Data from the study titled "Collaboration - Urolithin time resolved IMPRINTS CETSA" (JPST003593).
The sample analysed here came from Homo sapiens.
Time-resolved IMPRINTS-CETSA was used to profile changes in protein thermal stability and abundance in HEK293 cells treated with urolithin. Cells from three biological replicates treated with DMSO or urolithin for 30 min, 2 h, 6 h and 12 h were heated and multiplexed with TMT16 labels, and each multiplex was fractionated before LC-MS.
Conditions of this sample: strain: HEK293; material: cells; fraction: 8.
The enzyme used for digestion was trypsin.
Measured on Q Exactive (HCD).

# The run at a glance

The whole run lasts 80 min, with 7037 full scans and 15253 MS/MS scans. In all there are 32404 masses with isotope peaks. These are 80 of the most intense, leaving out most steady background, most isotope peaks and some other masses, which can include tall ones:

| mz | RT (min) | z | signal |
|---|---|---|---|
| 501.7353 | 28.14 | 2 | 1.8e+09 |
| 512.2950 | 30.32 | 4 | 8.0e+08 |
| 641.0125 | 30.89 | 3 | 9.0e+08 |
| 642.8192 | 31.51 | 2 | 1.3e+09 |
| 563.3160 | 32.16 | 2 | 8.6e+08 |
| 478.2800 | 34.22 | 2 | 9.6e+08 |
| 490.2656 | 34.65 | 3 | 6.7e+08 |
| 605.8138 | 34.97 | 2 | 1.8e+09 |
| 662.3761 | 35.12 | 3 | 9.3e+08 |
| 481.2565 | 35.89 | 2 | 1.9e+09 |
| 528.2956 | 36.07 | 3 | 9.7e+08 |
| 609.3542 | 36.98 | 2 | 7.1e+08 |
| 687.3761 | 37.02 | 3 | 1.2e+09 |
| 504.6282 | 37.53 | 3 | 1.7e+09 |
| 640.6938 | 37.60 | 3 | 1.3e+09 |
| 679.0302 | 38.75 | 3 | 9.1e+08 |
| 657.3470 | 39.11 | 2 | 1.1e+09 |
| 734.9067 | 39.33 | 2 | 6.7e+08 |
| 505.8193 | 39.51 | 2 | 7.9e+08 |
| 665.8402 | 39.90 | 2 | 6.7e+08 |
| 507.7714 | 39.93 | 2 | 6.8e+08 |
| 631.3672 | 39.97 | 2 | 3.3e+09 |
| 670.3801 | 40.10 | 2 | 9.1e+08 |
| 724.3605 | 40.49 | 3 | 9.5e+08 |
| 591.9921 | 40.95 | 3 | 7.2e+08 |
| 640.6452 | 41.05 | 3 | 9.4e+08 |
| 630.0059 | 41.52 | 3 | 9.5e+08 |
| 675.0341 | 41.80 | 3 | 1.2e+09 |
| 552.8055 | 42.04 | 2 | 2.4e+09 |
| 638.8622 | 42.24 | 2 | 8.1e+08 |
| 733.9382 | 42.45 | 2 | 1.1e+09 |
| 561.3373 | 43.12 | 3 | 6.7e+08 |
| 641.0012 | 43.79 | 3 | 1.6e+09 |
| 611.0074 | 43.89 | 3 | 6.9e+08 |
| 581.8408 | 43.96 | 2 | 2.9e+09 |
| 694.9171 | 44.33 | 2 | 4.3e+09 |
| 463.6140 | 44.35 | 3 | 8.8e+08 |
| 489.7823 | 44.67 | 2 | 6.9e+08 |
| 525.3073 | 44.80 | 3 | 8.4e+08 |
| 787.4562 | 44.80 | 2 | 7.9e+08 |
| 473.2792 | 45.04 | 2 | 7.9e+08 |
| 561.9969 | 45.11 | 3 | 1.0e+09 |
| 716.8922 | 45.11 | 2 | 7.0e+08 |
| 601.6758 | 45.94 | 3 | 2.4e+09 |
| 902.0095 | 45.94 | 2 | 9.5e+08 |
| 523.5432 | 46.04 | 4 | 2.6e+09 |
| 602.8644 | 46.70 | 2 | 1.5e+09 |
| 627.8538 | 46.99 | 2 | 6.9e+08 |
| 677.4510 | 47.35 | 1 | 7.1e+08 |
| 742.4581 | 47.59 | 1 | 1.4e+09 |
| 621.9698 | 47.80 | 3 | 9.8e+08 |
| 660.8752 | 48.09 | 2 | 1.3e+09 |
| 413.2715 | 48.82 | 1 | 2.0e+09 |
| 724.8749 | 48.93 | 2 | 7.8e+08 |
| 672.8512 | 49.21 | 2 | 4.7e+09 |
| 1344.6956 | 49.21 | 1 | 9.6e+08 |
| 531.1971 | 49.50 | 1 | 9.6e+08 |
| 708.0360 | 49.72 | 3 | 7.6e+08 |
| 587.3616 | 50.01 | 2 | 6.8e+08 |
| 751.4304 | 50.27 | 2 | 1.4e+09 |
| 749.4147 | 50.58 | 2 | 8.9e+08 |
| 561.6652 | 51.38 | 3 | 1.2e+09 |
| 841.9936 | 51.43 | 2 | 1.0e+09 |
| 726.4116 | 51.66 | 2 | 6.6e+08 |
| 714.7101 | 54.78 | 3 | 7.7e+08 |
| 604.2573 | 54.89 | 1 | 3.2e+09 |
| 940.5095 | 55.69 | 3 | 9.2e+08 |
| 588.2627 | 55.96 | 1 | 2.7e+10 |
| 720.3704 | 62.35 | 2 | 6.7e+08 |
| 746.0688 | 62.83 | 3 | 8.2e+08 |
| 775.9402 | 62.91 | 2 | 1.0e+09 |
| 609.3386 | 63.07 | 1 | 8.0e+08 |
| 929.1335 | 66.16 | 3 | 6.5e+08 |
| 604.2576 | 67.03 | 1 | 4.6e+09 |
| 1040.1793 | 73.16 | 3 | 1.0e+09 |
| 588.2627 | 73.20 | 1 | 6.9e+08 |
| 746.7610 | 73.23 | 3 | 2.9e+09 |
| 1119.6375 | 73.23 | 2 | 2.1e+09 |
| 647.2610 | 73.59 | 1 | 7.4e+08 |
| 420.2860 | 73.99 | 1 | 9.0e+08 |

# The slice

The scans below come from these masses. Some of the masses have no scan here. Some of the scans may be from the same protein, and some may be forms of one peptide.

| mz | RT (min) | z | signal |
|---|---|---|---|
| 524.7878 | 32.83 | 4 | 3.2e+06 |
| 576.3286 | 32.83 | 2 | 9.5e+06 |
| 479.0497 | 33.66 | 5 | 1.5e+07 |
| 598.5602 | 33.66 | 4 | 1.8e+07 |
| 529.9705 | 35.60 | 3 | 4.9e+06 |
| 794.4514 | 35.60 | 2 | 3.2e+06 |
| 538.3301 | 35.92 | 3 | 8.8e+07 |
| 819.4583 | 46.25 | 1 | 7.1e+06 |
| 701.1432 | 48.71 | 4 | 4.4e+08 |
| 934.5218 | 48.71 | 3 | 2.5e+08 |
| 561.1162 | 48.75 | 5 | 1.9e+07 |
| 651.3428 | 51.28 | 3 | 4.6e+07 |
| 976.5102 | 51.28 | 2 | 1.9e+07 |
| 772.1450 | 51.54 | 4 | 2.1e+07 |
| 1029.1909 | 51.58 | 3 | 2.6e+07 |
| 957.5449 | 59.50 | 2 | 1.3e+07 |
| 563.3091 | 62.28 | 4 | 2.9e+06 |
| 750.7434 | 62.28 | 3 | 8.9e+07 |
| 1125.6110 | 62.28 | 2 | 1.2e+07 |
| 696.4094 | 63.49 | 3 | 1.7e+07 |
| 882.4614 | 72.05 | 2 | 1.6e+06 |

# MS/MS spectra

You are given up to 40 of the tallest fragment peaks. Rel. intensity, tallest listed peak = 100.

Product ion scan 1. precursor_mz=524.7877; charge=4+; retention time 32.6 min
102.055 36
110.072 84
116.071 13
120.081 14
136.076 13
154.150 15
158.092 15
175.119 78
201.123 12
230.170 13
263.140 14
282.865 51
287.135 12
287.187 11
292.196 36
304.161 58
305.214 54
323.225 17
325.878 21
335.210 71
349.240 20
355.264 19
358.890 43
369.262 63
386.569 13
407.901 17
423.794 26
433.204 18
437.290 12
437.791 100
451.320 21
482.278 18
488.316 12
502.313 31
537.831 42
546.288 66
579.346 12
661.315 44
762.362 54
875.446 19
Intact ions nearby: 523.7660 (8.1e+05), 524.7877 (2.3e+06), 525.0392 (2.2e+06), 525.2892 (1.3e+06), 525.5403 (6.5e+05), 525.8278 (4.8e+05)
Marked peaks: 175.119 (y1 +R), 304.161 (y2 +E), 433.204 (y3 +E), 546.288 (y4 +L), 661.315 (y5 +D), 762.362 (y6 +T), 875.446 (y7 +I), 369.262 (b1++ +[TMTpro]-K[TMTpro]), 437.791 (b2++ +H), 292.196 (b2+++), 502.313 (b3++ +E), 335.210 (b3+++), 537.831 (b4++ +A), 358.890 (b4+++), 407.901 (b5+++ +M[Oxidation]), 158.092 (y1-NH3), 287.135 (y2-NH3), 102.055 (Imm-E), 110.072 (Imm-H), 305.214 (intact tag)
Candidate: [TMTpro]-K[TMTpro]HEAM[Oxidation]ITDLEER
Probability: 99%
Source protein: Myosin-9 (MYH9, P35579)

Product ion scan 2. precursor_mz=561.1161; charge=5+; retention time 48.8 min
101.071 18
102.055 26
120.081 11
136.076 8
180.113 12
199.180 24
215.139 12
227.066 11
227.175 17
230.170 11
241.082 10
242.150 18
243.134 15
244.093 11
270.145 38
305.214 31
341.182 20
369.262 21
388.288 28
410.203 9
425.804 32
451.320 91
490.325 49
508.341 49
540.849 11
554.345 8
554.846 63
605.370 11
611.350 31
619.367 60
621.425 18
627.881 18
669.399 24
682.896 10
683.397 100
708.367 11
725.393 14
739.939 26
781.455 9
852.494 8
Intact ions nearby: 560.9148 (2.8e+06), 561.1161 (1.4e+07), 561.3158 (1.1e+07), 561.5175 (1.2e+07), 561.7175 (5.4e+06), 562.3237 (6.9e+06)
Marked peaks: 451.320 (y1 +K[TMTpro]), 611.350 (y2 +C[Carbamidomethyl]), 725.393 (y3 +N), 369.262 (b1++ +[TMTpro]-K[TMTpro]), 425.804 (b2++ +L), 490.325 (b3++ +E), 554.846 (b4++ +E), 619.367 (b5++ +E), 683.397 (b6++ +Q), 739.939 (b7++ +I), 708.367 (y3-NH3), 199.180 (internal-II-CO), 215.139 (internal-LE-CO), 227.175 (internal-II), 242.150 (internal-QI), 243.134 (internal-LE), 244.093 (internal-DQ), 101.071 (Imm-Q), 102.055 (Imm-E), 305.214 (intact tag)
Candidate: [TMTpro]-K[TMTpro]LEEEQIILEDQNC[Carbamidomethyl]K[TMTpro]
Probability: 99%
Source protein: Myosin-9 (MYH9, P35579)

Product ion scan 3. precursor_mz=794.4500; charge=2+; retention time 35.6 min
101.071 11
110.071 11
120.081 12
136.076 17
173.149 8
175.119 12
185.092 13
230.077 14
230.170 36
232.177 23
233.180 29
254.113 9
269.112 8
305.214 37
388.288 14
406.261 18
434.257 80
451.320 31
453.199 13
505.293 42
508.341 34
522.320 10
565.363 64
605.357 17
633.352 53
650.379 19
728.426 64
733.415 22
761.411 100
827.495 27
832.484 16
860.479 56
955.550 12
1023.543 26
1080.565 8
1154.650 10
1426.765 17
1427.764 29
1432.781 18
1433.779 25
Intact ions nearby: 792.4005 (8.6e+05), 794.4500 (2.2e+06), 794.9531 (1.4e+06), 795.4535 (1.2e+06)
Marked peaks: 451.320 (y1 +K[TMTpro]), 508.341 (y2 +G), 565.363 (y3 +G), 728.426 (y4 +Y), 827.495 (y5 +V), 955.550 (y6 +Q), 1154.650 (y8 +AQ), 434.257 (b1 +[TMTpro]-E), 505.293 (b2 +A), 633.352 (b3 +Q), 761.411 (b4 +Q), 860.479 (b5 +V), 1023.543 (b6 +Y), 1080.565 (b7 +G), 406.261 (a1), 605.357 (a3), 733.415 (a4), 832.484 (a5), 101.071 (Imm-Q), 136.076 (Imm-Y), 305.214 (intact tag)
Candidate: [TMTpro]-EAQQVYGGK[TMTpro]
Probability: 99%
Source protein: Prostaglandin E synthase 2 (PTGES2, Q9H7Z7)

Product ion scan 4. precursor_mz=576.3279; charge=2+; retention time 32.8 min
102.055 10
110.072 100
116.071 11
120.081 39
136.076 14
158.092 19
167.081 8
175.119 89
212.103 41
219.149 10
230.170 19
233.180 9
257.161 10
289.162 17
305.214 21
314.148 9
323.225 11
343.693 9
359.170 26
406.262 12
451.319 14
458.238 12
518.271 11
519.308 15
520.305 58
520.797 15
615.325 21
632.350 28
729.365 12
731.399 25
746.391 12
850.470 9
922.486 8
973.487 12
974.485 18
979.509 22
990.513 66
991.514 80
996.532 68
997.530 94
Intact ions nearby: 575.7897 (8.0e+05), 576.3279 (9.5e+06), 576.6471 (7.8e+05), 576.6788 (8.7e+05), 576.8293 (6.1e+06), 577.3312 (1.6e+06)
Marked peaks: 175.119 (y1 +R), 632.350 (y5), 746.391 (y6 +N), 406.262 (b1 +[TMTpro]-T), 520.305 (b2 +N), 731.399 (b4 +PN), 158.092 (y1-NH3), 257.161 (y2-NH3), 518.271 (y4-NH3), 615.325 (y5-NH3), 729.365 (y6-NH3), 359.170 (internal-PNF), 458.238 (internal-PNFV), 120.081 (Imm-F), 305.214 (intact tag)
Candidate: [TMTpro]-TNPNFVR
Probability: 95%
Source protein: Myosin-9 (MYH9, P35579) (or a close relative)

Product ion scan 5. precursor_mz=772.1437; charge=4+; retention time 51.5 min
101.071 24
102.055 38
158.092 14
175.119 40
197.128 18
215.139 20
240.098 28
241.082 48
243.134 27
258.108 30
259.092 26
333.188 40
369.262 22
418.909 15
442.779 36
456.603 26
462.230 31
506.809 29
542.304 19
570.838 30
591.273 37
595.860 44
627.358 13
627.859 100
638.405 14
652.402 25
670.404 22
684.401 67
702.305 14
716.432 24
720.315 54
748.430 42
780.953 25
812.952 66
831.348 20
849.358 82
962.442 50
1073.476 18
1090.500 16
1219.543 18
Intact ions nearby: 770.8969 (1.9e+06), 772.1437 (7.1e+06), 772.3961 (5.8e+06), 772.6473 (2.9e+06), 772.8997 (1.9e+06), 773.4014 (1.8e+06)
Marked peaks: 175.119 (y1 +R), 333.188 (y3 +SA), 462.230 (y4 +E), 591.273 (y5 +E), 720.315 (y6 +E), 849.358 (y7 +E), 962.442 (y8 +L), 1090.500 (y9 +Q), 1219.543 (y10 +E), 369.262 (b1++ +[TMTpro]-K[TMTpro]), 442.779 (b2++ +M[Oxidation]), 506.809 (b3++ +Q), 570.838 (b4++ +Q), 627.859 (b5++ +N), 684.401 (b6++ +I), 748.430 (b7++ +Q), 812.952 (b8++ +E), 158.092 (y1-NH3), 702.305 (y6-H2O), 831.348 (y7-H2O), 1073.476 (y9-NH3), 215.139 (internal-EL-CO), 240.098 (internal-QE-H2O), 241.082 (internal-EE-H2O), 243.134 (internal-EL), 258.108 (internal-QE), 259.092 (internal-EE), 101.071 (Imm-Q), 102.055 (Imm-E)
Candidate: [TMTpro]-K[TMTpro]M[Oxidation]QQNIQELEEQLEEEESAR
Probability: 99%
Source protein: Myosin-9 (MYH9, P35579)

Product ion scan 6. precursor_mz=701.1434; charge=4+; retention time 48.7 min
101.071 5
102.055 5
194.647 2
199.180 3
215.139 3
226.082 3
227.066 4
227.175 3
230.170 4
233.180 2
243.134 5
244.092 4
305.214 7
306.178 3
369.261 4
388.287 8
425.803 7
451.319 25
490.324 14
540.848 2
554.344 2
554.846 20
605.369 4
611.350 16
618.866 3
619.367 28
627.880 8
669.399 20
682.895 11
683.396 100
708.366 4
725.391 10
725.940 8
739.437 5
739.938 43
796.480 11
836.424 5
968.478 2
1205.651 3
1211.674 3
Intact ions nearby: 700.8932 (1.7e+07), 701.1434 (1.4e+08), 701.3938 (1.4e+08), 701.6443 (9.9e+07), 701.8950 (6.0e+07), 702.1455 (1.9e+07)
Same neutral mass as scan 2, in a different charge state and at about the same time. Shared peaks include scan 2's b3++, b4++, b5++, b6++, b7++, y1, y2 and y3.
Marked peaks: 451.319 (y1 +K[TMTpro]), 611.350 (y2 +C[Carbamidomethyl]), 306.178 (y2++), 725.391 (y3 +N), 968.478 (y5 +DQ), 369.261 (b1++ +[TMTpro]-K[TMTpro]), 425.803 (b2++ +L), 490.324 (b3++ +E), 554.846 (b4++ +E), 619.367 (b5++ +E), 683.396 (b6++ +Q), 739.938 (b7++ +I), 796.480 (b8++ +I), 708.366 (y3-NH3), 836.424 (y4-NH3), 199.180 (internal-II-CO), 215.139 (internal-LE-CO), 227.175 (internal-II), 243.134 (internal-LE), 244.092 (internal-DQ), 101.071 (Imm-Q), 102.055 (Imm-E), 305.214 (intact tag)
Candidate: [TMTpro]-K[TMTpro]LEEEQIILEDQNC[Carbamidomethyl]K[TMTpro]
Probability: 99%
Source protein: Myosin-9 (MYH9, P35579)

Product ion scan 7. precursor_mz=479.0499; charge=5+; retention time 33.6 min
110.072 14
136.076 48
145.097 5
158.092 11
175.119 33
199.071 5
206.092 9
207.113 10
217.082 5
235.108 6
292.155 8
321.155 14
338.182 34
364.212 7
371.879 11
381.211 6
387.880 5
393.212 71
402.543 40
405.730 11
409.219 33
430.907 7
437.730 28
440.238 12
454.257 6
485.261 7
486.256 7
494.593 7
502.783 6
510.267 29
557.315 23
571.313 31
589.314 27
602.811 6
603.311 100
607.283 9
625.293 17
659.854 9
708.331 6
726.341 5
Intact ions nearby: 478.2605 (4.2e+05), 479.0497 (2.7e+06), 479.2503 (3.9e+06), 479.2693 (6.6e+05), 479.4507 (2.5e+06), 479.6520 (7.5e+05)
Marked peaks: 175.119 (y1 +R), 338.182 (y2 +Y), 409.219 (y3 +A), 510.267 (y4 +T), 625.293 (y5 +D), 726.341 (y6 +T), 364.212 (b3++ +[TMTpro]-RHE), 437.730 (b4++ +M[Oxidation]), 292.155 (b4+++), 486.256 (b5++ +P), 603.311 (b7++ +PH), 402.543 (b7+++), 659.854 (b8++ +I), 440.238 (b8+++), 494.593 (b9+++ +Y), 158.092 (y1-NH3), 321.155 (y2-NH3), 607.283 (y5-H2O), 708.331 (y6-H2O), 199.071 (internal-TD-H2O), 207.113 (internal-YA-CO), 217.082 (internal-TD), 235.108 (internal-YA), 110.072 (Imm-H), 136.076 (Imm-Y)
Candidate: [TMTpro]-RHEM[Oxidation]PPHIYAITDTAYR
Probability: 99%
Source protein: Myosin-9 (MYH9, P35579)

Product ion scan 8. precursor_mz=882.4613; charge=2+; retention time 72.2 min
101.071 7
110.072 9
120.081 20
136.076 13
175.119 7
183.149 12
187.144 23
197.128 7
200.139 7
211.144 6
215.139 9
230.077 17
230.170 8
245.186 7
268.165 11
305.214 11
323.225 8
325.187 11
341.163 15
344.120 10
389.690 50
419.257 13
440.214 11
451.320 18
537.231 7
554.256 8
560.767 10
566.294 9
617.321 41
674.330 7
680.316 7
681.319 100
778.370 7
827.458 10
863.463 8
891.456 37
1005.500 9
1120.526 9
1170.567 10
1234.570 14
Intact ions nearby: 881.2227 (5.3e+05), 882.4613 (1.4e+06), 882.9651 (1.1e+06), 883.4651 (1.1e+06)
Marked peaks: 245.186 (y2 +LL), 419.257 (b1 +[TMTpro]-N), 566.294 (b2 +M[Oxidation]), 681.319 (b3 +D), 778.370 (b4 +P), 891.456 (b5 +L), 1005.500 (b6 +N), 1120.526 (b7 +D), 1234.570 (b8 +N), 617.321 (b3-CH4SO), 827.458 (b5-CH4SO), 1170.567 (b8-CH4SO), 863.463 (a5), 325.187 (internal-PLN), 344.120 (internal-NDN), 440.214 (internal-DPLN), 554.256 (internal-PLNDN), 305.214 (intact tag)
Candidate: [TMTpro]-NM[Oxidation]DPLNDNIATLL
Probability: 99%
Source protein: Myosin-9 (MYH9, P35579)

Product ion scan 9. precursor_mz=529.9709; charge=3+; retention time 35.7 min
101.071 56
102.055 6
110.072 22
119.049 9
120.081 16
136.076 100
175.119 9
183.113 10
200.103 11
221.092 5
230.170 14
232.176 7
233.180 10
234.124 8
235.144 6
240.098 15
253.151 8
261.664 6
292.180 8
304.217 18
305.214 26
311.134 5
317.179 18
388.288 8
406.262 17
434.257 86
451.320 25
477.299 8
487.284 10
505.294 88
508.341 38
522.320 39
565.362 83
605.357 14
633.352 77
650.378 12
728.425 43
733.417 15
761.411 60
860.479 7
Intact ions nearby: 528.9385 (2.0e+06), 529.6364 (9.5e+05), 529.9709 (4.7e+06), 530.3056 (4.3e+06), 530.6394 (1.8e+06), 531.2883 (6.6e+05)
Same neutral mass as scan 3, at another charge and at about the same time. Recurring here: that scan's b2, b3, b4, b5, y1, y2, y3 and y4.
Marked peaks: 451.320 (y1 +K[TMTpro]), 508.341 (y2 +G), 565.362 (y3 +G), 728.425 (y4 +Y), 434.257 (b1 +[TMTpro]-E), 505.294 (b2 +A), 633.352 (b3 +Q), 761.411 (b4 +Q), 860.479 (b5 +V), 487.284 (b2-H2O), 406.262 (a1), 477.299 (a2), 605.357 (a3), 733.417 (a4), 200.103 (internal-AQ), 221.092 (internal-YG), 101.071 (Imm-Q), 102.055 (Imm-E), 136.076 (Imm-Y), 305.214 (intact tag)
Candidate: [TMTpro]-EAQQVYGGK[TMTpro]
Probability: 99%
Source protein: Prostaglandin E synthase 2 (PTGES2, Q9H7Z7)

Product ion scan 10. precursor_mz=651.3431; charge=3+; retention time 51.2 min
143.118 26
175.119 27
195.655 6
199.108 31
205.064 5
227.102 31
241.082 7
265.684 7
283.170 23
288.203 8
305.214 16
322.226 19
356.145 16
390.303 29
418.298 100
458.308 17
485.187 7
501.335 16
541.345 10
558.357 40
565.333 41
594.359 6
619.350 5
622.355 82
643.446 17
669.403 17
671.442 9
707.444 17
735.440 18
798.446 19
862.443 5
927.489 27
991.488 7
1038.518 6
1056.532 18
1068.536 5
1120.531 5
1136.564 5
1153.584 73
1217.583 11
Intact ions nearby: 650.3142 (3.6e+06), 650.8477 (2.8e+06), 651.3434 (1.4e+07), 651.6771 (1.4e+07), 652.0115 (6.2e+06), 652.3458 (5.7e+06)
Marked peaks: 175.119 (y1 +R), 288.203 (y2 +L), 458.308 (y4 +GL), 862.443 (y7 +EQM[Oxidation]), 991.488 (y8 +E), 1120.531 (y9 +E), 1217.583 (y10 +P), 418.298 (b1 +[TMTpro]-I), 565.333 (b2 +M[Oxidation]), 622.355 (b3 +G), 735.440 (b4 +I), 541.345 (y5-CH4SO), 669.403 (y6-CH4SO), 798.446 (y7-CH4SO), 927.489 (y8-CH4SO), 1056.532 (y9-CH4SO), 1153.584 (y10-CH4SO), 501.335 (b2-CH4SO), 558.357 (b3-CH4SO), 671.442 (b4-CH4SO), 390.303 (a1), 594.359 (a3), 707.444 (a4), 199.108 (internal-PE-CO), 205.064 (internal-M[Oxidation]G), 227.102 (internal-PE), 356.145 (internal-PEE), 485.187 (internal-PEEE), 305.214 (intact tag)
Candidate: [TMTpro]-IM[Oxidation]GIPEEEQM[Oxidation]GLLR
Probability: 99%
Source protein: Myosin-9 (MYH9, P35579)

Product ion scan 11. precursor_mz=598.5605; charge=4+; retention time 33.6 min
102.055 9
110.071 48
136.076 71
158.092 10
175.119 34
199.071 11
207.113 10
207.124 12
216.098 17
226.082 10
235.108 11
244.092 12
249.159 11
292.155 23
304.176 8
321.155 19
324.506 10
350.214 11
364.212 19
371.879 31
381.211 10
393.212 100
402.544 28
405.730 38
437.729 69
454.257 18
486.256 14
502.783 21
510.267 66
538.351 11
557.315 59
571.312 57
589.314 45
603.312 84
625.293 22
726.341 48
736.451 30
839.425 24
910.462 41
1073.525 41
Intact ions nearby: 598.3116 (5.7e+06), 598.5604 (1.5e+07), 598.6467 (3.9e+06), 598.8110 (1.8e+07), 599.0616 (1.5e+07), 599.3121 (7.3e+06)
The same neutral mass as scan 7, in a different charge state and at about the same time. Recurring here: scan 7's b4+++, b5++, b7++, b7+++, y1, y4, y5 and y6.
Marked peaks: 175.119 (y1 +R), 510.267 (y4 +TAY), 625.293 (y5 +D), 726.341 (y6 +T), 839.425 (y7 +I), 910.462 (y8 +A), 1073.525 (y9 +Y), 364.212 (b3++ +[TMTpro]-RHE), 437.729 (b4++ +M[Oxidation]), 292.155 (b4+++), 486.256 (b5++ +P), 324.506 (b5+++), 603.312 (b7++ +PH), 402.544 (b7+++), 158.092 (y1-NH3), 321.155 (y2-NH3), 207.113 (internal-YA-CO), 235.108 (internal-YA), 102.055 (Imm-E), 110.071 (Imm-H), 136.076 (Imm-Y)
Candidate: [TMTpro]-RHEM[Oxidation]PPHIYAITDTAYR
Probability: 99%
Source protein: Myosin-9 (MYH9, P35579)

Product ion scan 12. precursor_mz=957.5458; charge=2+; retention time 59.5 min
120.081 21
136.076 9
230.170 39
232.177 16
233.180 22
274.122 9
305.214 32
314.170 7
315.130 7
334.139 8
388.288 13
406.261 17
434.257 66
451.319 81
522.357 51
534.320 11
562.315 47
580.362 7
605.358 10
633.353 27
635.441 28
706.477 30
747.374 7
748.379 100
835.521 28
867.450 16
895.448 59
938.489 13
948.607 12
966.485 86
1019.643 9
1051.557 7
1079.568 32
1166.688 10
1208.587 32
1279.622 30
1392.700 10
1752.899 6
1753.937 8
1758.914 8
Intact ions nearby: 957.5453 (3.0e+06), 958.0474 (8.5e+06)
Marked peaks: 451.319 (y1 +K[TMTpro]), 522.357 (y2 +A), 635.441 (y3 +L), 706.477 (y4 +A), 835.521 (y5 +E), 948.607 (y6 +I), 1019.643 (y7 +A), 434.257 (b1 +[TMTpro]-E), 562.315 (b2 +Q), 633.353 (b3 +A), 748.379 (b4 +D), 895.448 (b5 +F), 966.485 (b6 +A), 1079.568 (b7 +I), 406.261 (a1), 534.320 (a2), 605.358 (a3), 867.450 (a5), 938.489 (a6), 314.170 (internal-AIE), 315.130 (internal-QAD), 334.139 (internal-ADF), 120.081 (Imm-F), 305.214 (intact tag)
Candidate: [TMTpro]-EQADFAIEALAK[TMTpro]
Probability: 55%
Competing matches: [TMTpro]-EQADFALEALAK[TMTpro] (prob. 45%)
Source protein: Myosin-9 (MYH9, P35579) (or a close relative)

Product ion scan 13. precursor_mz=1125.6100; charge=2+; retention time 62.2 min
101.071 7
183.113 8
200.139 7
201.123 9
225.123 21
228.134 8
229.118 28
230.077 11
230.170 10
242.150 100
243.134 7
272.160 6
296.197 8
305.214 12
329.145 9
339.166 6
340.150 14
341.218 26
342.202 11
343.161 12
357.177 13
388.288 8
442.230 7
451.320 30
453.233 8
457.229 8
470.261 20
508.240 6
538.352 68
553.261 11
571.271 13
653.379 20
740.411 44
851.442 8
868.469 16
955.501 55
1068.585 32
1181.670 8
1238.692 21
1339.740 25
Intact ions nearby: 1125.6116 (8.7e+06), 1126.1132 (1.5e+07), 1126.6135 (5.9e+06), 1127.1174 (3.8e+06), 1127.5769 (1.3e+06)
Marked peaks: 451.320 (y1 +K[TMTpro]), 538.352 (y2 +S), 653.379 (y3 +D), 740.411 (y4 +S), 868.469 (y5 +Q), 955.501 (y6 +S), 1068.585 (y7 +L), 1181.670 (y8 +L), 1238.692 (y9 +G), 1339.740 (y10 +T), 242.150 (b2 +LQ), 341.218 (b3 +V), 470.261 (b4 +E), 851.442 (y5-NH3), 225.123 (b2-NH3), 453.233 (b4-NH3), 183.113 (internal-VT-H2O), 200.139 (internal-QV-CO), 201.123 (internal-VT), 228.134 (internal-QV), 229.118 (internal-VE), 230.077 (internal-DN), 243.134 (internal-EL), 272.160 (internal-TGL), 329.145 (internal-DNV), 339.166 (internal-QVE-H2O), 342.202 (internal-VEL), 343.161 (internal-LDN), 357.177 (internal-QVE), 442.230 (internal-LDNV), 457.229 (internal-VELD), 101.071 (Imm-Q), 305.214 (intact tag)
Candidate: LQVELDNVTGLLSQSDSK[TMTpro]
Probability: 99%
Source protein: Myosin-9 (MYH9, P35579)

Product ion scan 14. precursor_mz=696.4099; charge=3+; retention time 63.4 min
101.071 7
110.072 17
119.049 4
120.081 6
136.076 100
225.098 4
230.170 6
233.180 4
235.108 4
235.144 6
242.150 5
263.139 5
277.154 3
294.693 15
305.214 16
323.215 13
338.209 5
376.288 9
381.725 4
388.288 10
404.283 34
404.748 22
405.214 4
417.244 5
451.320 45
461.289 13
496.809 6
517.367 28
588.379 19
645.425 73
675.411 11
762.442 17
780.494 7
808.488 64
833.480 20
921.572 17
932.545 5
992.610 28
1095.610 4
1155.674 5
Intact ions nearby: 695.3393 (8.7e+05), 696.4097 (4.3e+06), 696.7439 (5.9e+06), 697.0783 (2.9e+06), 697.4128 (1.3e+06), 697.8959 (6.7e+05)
Marked peaks: 451.320 (y1 +K[TMTpro]), 588.379 (y2 +H), 294.693 (y2++), 675.411 (y3 +S), 338.209 (y3++), 762.442 (y4 +S), 381.725 (y4++), 833.480 (y5 +A), 417.244 (y5++), 932.545 (y6 +V), 1095.610 (y7 +Y), 404.283 (b1 +[TMTpro]-V), 517.367 (b2 +I), 645.425 (b3 +Q), 808.488 (b4 +Y), 921.572 (b5 +L), 992.610 (b6 +A), 1155.674 (b7 +Y), 376.288 (a1), 780.494 (a4), 225.098 (internal-SH), 235.108 (internal-AY), 235.144 (internal-YV-CO), 242.150 (internal-IQ), 263.139 (internal-YV), 277.154 (internal-YL), 405.214 (internal-IQY), 101.071 (Imm-Q), 110.072 (Imm-H), 136.076 (Imm-Y), 305.214 (intact tag)
Candidate: [TMTpro]-VIQYLAYVASSHK[TMTpro]
Probability: 99%
Source protein: Myosin-9 (MYH9, P35579)

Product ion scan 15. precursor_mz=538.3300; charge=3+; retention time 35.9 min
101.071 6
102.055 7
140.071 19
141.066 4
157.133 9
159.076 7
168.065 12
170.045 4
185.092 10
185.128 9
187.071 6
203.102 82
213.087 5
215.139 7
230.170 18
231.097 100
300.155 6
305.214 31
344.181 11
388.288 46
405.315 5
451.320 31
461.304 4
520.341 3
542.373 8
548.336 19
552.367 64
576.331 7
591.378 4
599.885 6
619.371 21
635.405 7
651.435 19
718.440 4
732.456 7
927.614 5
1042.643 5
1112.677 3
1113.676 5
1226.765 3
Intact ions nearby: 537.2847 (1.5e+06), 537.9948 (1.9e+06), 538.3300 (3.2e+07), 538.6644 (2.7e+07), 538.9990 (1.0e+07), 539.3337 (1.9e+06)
Marked peaks: 451.320 (y1 +K[TMTpro]), 552.367 (y2 +T), 651.435 (y3 +V), 542.373 (y4++ +K[TMTpro]), 599.885 (y5++ +D), 635.405 (y6++ +A), 231.097 (b2 +TE), 344.181 (b3 +L), 591.378 (y5-NH3++), 213.087 (b2-H2O), 203.102 (a2), 157.133 (internal-LA-CO), 159.076 (internal-AD-CO), 185.128 (internal-LA), 187.071 (internal-AD), 300.155 (internal-LAD), 520.341 (internal-DK[TMTpro]-CO), 548.336 (internal-DK[TMTpro]), 619.371 (internal-ADK[TMTpro]), 718.440 (internal-ADK[TMTpro]V), 732.456 (internal-LADK[TMTpro]), 102.055 (Imm-E), 305.214 (intact tag)
Candidate: TELADK[TMTpro]VTK[TMTpro]
Probability: 99%
Source protein: Myosin-9 (MYH9, P35579)

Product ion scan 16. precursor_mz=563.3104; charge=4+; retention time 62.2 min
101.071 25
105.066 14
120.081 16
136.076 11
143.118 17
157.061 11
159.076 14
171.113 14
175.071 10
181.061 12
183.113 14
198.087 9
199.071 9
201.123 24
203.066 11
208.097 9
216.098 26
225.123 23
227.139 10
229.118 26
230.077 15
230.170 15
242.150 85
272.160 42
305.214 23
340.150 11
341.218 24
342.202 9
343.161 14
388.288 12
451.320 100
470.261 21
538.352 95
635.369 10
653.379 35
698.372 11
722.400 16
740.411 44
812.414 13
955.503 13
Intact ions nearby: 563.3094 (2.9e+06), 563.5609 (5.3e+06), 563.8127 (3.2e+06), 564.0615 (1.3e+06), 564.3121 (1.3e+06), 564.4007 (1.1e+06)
Same neutral mass as scan 13, in a different charge state and at about the same time. Shared peaks include that scan's b2, b3, b4, y1, y2, y3, y4 and y6.
Marked peaks: 451.320 (y1 +K[TMTpro]), 538.352 (y2 +S), 653.379 (y3 +D), 740.411 (y4 +S), 955.503 (y6 +SQ), 242.150 (b2 +LQ), 341.218 (b3 +V), 470.261 (b4 +E), 698.372 (b6 +LD), 812.414 (b7 +N), 635.369 (y3-H2O), 722.400 (y4-H2O), 225.123 (b2-NH3), 143.118 (internal-GL-CO), 159.076 (internal-TG), 171.113 (internal-GL), 175.071 (internal-SD-CO), 183.113 (internal-VT-H2O), 198.087 (internal-SQ-H2O), 201.123 (internal-VT), 203.066 (internal-SD), 216.098 (internal-SQ), 229.118 (internal-VE), 230.077 (internal-DN), 272.160 (internal-TGL), 342.202 (internal-VEL), 343.161 (internal-LDN), 101.071 (Imm-Q), 305.214 (intact tag)
Candidate: LQVELDNVTGLLSQSDSK[TMTpro]
Probability: 99%
Source protein: Myosin-9 (MYH9, P35579)

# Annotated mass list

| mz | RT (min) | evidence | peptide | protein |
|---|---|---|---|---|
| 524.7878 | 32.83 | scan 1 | [TMTpro]-K[TMTpro]HEAM[Oxidation]ITDLEER | MYH9 |
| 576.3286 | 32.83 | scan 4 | [TMTpro]-TNPNFVR | MYH9 (or a close relative) |
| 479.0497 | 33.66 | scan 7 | [TMTpro]-RHEM[Oxidation]PPHIYAITDTAYR | MYH9 |
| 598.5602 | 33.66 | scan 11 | [TMTpro]-RHEM[Oxidation]PPHIYAITDTAYR | MYH9 |
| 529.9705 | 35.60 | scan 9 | [TMTpro]-EAQQVYGGK[TMTpro] | PTGES2 |
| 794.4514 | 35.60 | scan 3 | [TMTpro]-EAQQVYGGK[TMTpro] | PTGES2 |
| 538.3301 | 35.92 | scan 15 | TELADK[TMTpro]VTK[TMTpro] | MYH9 |
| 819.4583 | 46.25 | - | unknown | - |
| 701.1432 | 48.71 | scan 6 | [TMTpro]-K[TMTpro]LEEEQIILEDQNC[Carbamidomethyl]K[TMTpro] | MYH9 |
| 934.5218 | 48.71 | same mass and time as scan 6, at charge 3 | [TMTpro]-K[TMTpro]LEEEQIILEDQNC[Carbamidomethyl]K[TMTpro] | MYH9 |
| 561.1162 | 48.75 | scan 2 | [TMTpro]-K[TMTpro]LEEEQIILEDQNC[Carbamidomethyl]K[TMTpro] | MYH9 |
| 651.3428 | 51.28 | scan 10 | [TMTpro]-IM[Oxidation]GIPEEEQM[Oxidation]GLLR | MYH9 |
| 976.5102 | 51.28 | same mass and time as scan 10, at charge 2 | [TMTpro]-IM[Oxidation]GIPEEEQM[Oxidation]GLLR | MYH9 |
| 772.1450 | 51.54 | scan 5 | [TMTpro]-K[TMTpro]M[Oxidation]QQNIQELEEQLEEEESAR | MYH9 |
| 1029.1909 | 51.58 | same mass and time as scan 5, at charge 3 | [TMTpro]-K[TMTpro]M[Oxidation]QQNIQELEEQLEEEESAR | MYH9 |
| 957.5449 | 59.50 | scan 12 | [TMTpro]-EQADFAIEALAK[TMTpro] (I or L uncertain) | MYH9 (or a close relative) |
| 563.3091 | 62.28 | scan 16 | LQVELDNVTGLLSQSDSK[TMTpro] | MYH9 |
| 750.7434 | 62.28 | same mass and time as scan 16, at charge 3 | LQVELDNVTGLLSQSDSK[TMTpro] | MYH9 |
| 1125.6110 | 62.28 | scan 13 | LQVELDNVTGLLSQSDSK[TMTpro] | MYH9 |
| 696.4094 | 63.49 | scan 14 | [TMTpro]-VIQYLAYVASSHK[TMTpro] | MYH9 |
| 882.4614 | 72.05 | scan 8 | [TMTpro]-NM[Oxidation]DPLNDNIATLL | MYH9 |

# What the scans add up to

- Scans 1, 2, 4, 5, 6, 7, 8, 10, 11, 12, 13, 14, 15 and 16: 11 peptides of Myosin-9 (MYH9, P35579). These scans cover residues 143-159, 187-199, 328-341, 408-419, 588-600, 664-670, 940-959, 975-989, 1024-1035 and 1269-1295 of its 1960 residues. 2 of the peptides could also come from a close relative.